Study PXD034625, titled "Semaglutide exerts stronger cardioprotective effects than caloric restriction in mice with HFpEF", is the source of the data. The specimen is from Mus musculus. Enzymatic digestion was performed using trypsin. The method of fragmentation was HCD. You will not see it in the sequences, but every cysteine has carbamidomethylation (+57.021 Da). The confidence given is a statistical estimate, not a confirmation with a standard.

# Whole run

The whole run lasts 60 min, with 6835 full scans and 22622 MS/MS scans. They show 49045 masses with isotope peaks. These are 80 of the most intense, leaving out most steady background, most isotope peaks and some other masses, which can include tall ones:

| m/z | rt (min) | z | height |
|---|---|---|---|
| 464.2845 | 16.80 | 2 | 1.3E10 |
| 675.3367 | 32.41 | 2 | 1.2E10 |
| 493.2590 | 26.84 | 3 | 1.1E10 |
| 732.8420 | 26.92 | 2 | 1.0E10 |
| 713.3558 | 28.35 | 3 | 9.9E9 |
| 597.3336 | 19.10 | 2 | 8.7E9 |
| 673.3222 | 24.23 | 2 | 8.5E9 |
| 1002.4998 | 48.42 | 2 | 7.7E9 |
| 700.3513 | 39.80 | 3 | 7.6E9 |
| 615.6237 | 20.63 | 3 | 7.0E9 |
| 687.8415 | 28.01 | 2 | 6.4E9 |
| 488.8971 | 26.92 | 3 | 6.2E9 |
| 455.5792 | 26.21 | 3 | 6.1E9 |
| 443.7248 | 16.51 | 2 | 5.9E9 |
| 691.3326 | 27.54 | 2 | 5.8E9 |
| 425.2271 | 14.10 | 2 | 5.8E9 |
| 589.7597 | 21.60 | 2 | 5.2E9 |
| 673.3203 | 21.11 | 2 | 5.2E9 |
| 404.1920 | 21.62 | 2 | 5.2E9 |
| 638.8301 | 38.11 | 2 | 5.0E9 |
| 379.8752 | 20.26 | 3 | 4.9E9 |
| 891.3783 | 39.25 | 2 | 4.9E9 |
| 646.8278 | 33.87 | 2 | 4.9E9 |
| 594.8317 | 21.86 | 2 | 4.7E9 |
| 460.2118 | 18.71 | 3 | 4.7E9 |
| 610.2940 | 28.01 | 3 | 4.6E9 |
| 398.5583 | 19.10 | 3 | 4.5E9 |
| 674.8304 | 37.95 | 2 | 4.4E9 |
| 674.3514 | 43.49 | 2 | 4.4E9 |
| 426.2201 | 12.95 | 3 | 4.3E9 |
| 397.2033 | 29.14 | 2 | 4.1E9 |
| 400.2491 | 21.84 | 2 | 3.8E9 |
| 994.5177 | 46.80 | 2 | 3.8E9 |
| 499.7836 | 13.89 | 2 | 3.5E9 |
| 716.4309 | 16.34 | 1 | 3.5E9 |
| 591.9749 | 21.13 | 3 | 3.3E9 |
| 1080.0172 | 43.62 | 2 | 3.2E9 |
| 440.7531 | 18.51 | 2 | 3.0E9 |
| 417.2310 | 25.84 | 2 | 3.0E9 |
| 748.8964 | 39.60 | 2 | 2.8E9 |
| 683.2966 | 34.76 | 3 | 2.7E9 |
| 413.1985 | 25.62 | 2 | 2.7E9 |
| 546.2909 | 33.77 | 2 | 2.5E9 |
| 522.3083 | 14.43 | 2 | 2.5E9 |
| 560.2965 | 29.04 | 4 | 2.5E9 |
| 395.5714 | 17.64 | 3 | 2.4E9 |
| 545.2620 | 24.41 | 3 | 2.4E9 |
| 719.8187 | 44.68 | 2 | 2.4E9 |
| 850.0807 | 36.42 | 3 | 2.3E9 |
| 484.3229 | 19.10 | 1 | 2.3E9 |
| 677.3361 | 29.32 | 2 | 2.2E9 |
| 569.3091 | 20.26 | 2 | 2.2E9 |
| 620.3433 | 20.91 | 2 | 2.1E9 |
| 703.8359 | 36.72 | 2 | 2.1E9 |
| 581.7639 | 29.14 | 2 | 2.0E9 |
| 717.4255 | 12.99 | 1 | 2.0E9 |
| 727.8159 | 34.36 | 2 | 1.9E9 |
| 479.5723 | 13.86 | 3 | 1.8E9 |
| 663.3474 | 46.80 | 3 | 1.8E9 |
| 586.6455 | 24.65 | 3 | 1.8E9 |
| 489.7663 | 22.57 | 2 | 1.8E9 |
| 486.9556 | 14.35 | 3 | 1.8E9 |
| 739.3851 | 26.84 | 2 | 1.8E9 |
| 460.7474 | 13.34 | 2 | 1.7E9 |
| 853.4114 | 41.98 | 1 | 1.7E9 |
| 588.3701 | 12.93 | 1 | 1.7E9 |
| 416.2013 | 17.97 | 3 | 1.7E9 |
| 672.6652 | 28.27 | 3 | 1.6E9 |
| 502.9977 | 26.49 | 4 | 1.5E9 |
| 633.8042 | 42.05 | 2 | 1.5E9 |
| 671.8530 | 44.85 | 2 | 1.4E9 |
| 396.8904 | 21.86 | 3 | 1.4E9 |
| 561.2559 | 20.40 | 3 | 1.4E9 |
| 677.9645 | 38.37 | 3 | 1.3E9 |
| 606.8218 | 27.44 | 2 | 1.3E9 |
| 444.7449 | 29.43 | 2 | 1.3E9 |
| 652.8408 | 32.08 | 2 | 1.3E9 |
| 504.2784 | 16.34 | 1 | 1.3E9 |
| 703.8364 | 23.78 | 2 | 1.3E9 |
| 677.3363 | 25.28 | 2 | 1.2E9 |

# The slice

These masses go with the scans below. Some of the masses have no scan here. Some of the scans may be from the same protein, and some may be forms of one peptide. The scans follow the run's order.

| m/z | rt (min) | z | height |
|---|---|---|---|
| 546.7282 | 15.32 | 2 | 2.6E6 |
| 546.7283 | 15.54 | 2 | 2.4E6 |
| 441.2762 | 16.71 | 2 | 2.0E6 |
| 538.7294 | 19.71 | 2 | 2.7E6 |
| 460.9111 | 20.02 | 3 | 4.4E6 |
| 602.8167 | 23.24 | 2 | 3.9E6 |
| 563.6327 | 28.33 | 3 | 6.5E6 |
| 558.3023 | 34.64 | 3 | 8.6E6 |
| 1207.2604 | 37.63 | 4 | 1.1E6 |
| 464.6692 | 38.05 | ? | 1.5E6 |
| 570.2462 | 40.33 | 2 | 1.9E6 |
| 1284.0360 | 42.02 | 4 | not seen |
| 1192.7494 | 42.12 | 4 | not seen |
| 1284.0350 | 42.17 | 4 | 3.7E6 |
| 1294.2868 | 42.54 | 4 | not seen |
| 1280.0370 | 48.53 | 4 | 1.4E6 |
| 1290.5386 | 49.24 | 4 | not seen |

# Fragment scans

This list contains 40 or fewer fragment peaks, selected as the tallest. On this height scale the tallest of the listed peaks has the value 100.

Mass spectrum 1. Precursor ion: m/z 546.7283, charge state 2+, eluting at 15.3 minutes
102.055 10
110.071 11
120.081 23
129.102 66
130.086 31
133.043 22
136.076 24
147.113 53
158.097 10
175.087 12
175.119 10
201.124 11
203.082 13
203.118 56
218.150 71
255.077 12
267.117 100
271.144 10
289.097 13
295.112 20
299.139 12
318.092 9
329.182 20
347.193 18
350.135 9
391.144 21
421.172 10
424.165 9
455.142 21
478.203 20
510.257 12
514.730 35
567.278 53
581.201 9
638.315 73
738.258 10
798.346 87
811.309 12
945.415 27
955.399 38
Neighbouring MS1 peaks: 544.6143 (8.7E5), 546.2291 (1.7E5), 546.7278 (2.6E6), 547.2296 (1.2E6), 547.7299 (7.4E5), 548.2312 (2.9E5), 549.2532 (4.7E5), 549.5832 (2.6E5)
Best hit: M(+15.99)FCAGYEAK, confident
Annotation: Imm-E at 102.055; Imm-F at 120.081; y1-H2O at 129.102; y1-NH3 at 130.086; Imm-C(cam) at 133.043; Imm-Y at 136.076; y1 at 147.113; y2-NH3 at 201.124; y2 at 218.150; a2 at 267.117; internal-CAG at 289.097; b2 at 295.112; y3-H2O at 329.182; y3 at 347.193; internal-GYE at 350.135; b3-CH4SO at 391.144; internal-AGYE at 421.172; b3 at 455.142; y4 at 510.257; prec-CH4SO^2 at 514.730; y5 at 567.278; y6 at 638.315; y7 at 798.346; b7-CH4SO at 811.309; y8 at 945.415

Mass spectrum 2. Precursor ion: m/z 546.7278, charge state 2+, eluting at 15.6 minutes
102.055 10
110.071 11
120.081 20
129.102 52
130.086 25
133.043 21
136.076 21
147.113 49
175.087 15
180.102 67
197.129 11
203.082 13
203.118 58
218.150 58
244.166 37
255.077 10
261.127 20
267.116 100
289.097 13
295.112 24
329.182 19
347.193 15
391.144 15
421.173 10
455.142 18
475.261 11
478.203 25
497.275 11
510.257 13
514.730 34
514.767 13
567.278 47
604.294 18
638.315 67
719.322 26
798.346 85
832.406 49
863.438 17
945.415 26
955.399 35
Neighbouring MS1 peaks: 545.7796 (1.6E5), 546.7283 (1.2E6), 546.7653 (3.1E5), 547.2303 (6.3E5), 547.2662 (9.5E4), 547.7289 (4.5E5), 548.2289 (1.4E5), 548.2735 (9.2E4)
The same precursor as scan 1 and at about the same time. The peaks in common include that scan's y1, y2, y3, y4, y5, y6, y7 and y8.
Best hit: M(+15.99)FCAGYEAK, confident
Annotation: Imm-E at 102.055; Imm-F at 120.081; y1-H2O at 129.102; y1-NH3 at 130.086; Imm-C(cam) at 133.043; Imm-Y at 136.076; y1 at 147.113; y2 at 218.150; a2 at 267.116; internal-CAG at 289.097; b2 at 295.112; y3-H2O at 329.182; y3 at 347.193; b3-CH4SO at 391.144; internal-AGYE at 421.173; b3 at 455.142; y4 at 510.257; prec-CH4SO^2 at 514.730; y5 at 567.278; y6 at 638.315; y7 at 798.346; y8 at 945.415

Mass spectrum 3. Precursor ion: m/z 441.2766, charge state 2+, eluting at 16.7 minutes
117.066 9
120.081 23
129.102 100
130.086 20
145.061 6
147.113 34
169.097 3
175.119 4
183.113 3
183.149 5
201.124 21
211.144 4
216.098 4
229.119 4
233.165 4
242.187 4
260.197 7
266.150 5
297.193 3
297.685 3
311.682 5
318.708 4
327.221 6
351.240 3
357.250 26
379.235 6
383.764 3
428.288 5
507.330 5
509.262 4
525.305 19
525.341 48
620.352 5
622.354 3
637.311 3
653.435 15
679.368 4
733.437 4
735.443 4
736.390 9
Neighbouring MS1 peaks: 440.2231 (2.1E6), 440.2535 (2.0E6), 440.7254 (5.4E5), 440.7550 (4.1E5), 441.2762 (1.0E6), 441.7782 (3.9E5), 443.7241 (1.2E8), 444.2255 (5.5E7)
Best hit: N(+0.98)LKPAPIK, confident
Annotation: y1-H2O at 129.102; y1-NH3 at 130.086; y1 at 147.113; internal-PA at 169.097; internal-PI-CO at 183.149; a2 at 201.124; internal-PI at 211.144; b2 at 229.119; y2-H2O at 242.187; y2 at 260.197; internal-PAP at 266.150; internal-KPA at 297.193; b6^2 at 311.682; y6-NH3^2 at 318.708; y6^2 at 327.221; y3 at 357.250; internal-PAPI at 379.235; y7^2 at 383.764; y4 at 428.288; b5 at 525.305; y5 at 525.341; b6 at 622.354; y6 at 653.435; b7 at 735.443

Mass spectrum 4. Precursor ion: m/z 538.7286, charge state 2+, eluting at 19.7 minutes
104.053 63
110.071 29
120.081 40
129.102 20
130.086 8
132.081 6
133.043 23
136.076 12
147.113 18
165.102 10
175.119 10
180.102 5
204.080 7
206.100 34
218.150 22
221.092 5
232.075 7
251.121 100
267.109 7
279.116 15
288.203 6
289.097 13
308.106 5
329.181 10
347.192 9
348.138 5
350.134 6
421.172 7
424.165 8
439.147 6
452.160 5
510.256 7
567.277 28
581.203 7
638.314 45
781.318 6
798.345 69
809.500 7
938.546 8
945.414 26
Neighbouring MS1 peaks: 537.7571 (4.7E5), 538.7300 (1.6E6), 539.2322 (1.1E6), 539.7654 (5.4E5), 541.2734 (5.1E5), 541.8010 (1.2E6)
Relative to scan 2, the neutral mass is about 16.00 Da lighter. Recurring here: that scan's y1, y2, y3, y4, y5, y6, y7 and y8. Shifted by that mass: that scan's b2 to 279.116, b3 to 439.147.
Best hit: MFCAGYEAK, confident
Annotation: Imm-M at 104.053; Imm-F at 120.081; y1-H2O at 129.102; y1-NH3 at 130.086; Imm-C(cam) at 133.043; Imm-Y at 136.076; y1 at 147.113; internal-CA-CO at 204.080; y2 at 218.150; internal-GY at 221.092; internal-CA at 232.075; a2 at 251.121; b2 at 279.116; internal-CAG at 289.097; internal-FC at 308.106; y3-H2O at 329.181; y3 at 347.192; internal-GYE at 350.134; internal-AGYE at 421.172; b3 at 439.147; internal-CAGY at 452.160; y4 at 510.256; y5 at 567.277; y6 at 638.314; y7-NH3 at 781.318; y7 at 798.345; y8 at 945.414

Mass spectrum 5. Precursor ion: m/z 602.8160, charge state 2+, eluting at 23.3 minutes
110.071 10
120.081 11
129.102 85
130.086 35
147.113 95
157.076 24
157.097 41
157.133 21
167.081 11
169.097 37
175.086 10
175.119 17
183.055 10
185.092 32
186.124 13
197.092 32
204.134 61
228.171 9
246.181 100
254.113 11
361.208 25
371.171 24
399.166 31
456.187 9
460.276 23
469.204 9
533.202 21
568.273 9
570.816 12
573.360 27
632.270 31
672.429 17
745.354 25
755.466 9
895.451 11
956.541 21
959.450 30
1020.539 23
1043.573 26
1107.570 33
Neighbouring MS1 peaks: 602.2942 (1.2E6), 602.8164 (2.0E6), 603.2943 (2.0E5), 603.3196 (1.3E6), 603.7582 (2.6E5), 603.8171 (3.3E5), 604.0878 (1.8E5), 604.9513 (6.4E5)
Best hit: PSSNM(+15.99)VIVDVK, confident
Annotation: y1-H2O at 129.102; y1-NH3 at 130.086; y1 at 147.113; a2 at 157.097; b2-H2O at 167.081; b2 at 185.092; y2-H2O at 228.171; y2 at 246.181; b3-H2O at 254.113; y3 at 361.208; y4 at 460.276; b5-CH4SO at 469.204; b5 at 533.202; b6-CH4SO at 568.273; prec-CH4SO^2 at 570.816; y5 at 573.360; b6 at 632.270; y6 at 672.429; b7 at 745.354; y7-CH4SO at 755.466; b9-CH4SO at 895.451; y9-CH4SO at 956.541; b9 at 959.450; y9 at 1020.539; y10-CH4SO at 1043.573; y10 at 1107.570

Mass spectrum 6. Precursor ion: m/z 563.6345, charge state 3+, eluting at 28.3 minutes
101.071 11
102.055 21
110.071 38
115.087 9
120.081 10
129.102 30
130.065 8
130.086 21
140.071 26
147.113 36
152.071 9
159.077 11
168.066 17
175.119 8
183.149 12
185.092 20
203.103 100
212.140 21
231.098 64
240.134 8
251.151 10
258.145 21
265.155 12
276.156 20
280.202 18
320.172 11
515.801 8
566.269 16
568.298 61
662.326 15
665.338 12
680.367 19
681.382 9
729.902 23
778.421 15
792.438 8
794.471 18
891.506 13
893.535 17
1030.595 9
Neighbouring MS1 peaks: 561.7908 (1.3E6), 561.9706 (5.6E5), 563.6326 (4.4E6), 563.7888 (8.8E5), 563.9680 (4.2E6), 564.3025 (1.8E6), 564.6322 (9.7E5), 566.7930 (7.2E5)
Best hit: unknown

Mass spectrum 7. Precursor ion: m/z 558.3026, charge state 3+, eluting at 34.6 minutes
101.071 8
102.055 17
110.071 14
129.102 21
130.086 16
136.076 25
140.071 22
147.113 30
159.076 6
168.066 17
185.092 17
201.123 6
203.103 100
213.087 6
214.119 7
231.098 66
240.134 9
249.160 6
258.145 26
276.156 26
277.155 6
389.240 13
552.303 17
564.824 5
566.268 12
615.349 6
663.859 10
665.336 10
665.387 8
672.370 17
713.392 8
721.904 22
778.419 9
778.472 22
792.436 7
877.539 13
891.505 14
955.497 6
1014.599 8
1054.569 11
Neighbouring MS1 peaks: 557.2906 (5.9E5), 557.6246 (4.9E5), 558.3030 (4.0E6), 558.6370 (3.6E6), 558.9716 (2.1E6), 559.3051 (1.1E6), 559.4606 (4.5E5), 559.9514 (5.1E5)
Best hit: TEVNTNHVLIYIEK, confident
Annotation: Imm-E at 102.055; Imm-H at 110.071; y1-H2O at 129.102; y1-NH3 at 130.086; Imm-Y at 136.076; y1 at 147.113; a2 at 203.103; b2-H2O at 213.087; internal-VN at 214.119; b2 at 231.098; internal-IY-CO at 249.160; y2-H2O at 258.145; y2 at 276.156; internal-IY at 277.155; y3 at 389.240; y4 at 552.303; y9^2 at 564.824; y10^2 at 615.349; y11-NH3^2 at 663.859; y5 at 665.387; y11^2 at 672.370; y12-NH3^2 at 713.392; y12^2 at 721.904; y6 at 778.472; y7 at 877.539; y8 at 1014.599

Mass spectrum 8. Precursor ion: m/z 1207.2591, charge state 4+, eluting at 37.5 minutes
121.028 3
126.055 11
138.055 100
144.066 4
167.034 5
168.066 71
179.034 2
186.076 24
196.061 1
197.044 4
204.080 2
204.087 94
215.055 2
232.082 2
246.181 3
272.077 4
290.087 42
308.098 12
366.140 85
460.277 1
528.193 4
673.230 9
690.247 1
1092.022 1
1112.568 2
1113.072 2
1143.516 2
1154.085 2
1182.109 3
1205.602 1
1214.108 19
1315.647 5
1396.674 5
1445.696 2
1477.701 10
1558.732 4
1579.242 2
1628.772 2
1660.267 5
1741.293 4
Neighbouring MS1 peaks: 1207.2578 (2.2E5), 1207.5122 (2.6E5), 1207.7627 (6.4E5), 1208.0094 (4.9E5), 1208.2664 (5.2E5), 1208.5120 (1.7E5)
Best hit: no peptide assigned

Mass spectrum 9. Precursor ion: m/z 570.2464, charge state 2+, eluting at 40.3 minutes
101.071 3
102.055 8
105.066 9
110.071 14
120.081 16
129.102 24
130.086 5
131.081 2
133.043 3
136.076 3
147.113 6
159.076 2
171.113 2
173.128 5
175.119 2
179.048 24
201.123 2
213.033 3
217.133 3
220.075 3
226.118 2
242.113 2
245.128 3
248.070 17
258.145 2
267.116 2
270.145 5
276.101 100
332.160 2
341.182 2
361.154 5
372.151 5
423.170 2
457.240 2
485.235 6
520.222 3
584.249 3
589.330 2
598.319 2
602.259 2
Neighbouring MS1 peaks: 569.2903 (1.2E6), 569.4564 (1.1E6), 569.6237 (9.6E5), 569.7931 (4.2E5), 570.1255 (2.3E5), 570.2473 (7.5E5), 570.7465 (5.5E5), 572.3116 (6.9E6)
Best hit: SCISTAPFPC, confident
Annotation: Imm-F at 120.081; Imm-C(cam) at 133.043; internal-IS-CO at 173.128; y1 at 179.048; internal-IS at 201.123; internal-PF-CO at 217.133; a2 at 220.075; internal-PF at 245.128; b2 at 248.070; internal-TAP at 270.145; y2 at 276.101; b3 at 361.154; y3 at 423.170; y4 at 520.222; b6-H2O at 602.259

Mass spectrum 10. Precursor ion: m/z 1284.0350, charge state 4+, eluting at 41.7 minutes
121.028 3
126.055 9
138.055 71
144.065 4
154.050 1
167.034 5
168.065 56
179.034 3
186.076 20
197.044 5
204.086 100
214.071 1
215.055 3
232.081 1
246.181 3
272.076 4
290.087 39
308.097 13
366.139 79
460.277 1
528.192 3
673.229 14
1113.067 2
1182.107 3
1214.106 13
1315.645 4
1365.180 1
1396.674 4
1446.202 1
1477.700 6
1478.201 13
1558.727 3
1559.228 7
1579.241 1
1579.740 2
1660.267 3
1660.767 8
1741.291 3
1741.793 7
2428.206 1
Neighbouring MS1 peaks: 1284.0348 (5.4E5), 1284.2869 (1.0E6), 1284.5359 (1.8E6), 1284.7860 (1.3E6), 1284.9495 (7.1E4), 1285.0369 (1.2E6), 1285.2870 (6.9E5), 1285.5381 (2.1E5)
Best hit: unassigned

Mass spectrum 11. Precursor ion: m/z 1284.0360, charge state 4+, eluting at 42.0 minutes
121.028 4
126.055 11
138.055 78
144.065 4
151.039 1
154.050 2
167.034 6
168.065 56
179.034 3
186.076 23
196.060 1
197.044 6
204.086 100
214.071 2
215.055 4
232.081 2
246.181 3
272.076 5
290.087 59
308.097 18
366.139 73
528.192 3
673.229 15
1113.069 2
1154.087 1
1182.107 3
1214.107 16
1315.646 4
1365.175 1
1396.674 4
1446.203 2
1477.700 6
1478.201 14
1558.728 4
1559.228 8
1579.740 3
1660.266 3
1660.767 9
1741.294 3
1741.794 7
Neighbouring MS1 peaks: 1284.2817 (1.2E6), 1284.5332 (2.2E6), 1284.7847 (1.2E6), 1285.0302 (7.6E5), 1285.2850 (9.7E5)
Best hit: not identified

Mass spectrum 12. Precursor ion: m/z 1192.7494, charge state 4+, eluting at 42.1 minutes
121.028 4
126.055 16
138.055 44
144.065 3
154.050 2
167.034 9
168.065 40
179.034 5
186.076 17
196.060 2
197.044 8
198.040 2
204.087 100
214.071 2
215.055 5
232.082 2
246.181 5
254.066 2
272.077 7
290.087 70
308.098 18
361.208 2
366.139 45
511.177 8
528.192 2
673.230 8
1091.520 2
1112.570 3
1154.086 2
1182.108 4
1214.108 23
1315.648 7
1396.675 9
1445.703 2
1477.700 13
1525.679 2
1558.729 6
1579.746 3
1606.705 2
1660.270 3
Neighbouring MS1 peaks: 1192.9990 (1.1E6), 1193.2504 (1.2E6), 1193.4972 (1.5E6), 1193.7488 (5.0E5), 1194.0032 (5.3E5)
Best hit: none found

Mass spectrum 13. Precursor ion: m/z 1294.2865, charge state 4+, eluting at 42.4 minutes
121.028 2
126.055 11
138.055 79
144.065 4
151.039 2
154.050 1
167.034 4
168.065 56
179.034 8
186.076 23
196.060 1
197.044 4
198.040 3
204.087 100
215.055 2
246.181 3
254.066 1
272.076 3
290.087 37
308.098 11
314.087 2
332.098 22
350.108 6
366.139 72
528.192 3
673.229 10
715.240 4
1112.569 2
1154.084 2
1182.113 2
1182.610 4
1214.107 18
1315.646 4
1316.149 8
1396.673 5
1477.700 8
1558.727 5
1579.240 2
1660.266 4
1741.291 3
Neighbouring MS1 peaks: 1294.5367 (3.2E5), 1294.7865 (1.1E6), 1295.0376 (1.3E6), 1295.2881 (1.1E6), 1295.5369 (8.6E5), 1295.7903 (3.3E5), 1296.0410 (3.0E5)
Best hit: not identified

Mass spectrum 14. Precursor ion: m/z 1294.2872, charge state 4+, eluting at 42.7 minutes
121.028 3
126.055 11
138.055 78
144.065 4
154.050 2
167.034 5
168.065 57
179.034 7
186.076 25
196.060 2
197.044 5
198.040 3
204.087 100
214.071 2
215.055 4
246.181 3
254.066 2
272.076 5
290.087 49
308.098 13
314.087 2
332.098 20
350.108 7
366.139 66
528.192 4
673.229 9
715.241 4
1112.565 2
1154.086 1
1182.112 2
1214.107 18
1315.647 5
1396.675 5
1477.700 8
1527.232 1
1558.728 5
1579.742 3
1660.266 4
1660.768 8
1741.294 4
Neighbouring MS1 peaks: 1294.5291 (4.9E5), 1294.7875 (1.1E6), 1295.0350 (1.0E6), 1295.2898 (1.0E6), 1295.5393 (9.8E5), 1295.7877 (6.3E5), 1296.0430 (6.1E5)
Best hit: no reliable match

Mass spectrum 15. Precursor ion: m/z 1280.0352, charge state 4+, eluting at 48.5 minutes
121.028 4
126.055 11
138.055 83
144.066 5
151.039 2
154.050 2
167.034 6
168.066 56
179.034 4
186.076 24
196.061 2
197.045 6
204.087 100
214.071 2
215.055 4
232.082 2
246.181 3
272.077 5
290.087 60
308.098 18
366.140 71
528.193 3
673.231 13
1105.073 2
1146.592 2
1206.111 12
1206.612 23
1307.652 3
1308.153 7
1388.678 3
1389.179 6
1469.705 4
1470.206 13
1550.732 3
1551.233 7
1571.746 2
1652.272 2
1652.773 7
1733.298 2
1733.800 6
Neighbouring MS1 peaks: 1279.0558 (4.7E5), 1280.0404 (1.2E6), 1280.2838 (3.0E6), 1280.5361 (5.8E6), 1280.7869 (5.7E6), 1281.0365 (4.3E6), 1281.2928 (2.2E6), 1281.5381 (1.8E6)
Best hit: none found

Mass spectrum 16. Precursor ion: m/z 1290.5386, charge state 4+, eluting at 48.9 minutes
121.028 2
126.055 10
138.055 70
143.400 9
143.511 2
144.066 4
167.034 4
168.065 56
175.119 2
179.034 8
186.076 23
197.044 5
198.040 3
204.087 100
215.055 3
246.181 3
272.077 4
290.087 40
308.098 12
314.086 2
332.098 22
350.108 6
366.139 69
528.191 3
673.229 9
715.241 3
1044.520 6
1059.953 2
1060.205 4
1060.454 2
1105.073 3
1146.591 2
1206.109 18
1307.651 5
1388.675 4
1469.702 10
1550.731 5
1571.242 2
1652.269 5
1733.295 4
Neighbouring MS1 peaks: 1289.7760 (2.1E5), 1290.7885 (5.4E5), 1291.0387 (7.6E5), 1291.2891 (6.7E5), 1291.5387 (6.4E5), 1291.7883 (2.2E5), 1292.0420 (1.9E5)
Best hit: none found

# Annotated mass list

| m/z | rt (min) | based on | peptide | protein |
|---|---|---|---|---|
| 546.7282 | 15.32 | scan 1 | M(+15.99)FCAGYEAK | F10 |
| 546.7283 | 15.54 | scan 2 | M(+15.99)FCAGYEAK | F10 |
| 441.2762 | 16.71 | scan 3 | N(+0.98)LKPAPIK | Pzp |
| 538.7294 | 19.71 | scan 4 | MFCAGYEAK | F10 |
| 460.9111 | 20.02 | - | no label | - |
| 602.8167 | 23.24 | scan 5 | PSSNM(+15.99)VIVDVK | Pzp |
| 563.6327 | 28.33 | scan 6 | no label | - |
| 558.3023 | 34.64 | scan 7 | TEVNTNHVLIYIEK | Pzp |
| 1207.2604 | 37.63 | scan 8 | no label | - |
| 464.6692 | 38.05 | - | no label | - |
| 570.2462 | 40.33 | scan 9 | SCISTAPFPC | F10 |
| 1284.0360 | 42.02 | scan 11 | no label | - |
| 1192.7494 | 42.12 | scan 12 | no label | - |
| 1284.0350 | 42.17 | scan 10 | no label | - |
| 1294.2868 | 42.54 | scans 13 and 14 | no label | - |
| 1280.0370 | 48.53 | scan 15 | no label | - |
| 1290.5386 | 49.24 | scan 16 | no label | - |

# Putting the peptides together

- Scans 1, 2, 4 and 9: 2 peptides of Coagulation factor X (F10, O88947). These scans cover residues 163-172 and 399-407 of its 481 residues.
- Scans 3, 5 and 7: 3 peptides of Pregnancy zone protein (Pzp, Q61838). These scans cover residues 1393-1403, 1427-1440 and 1460-1467 of its 1495 residues.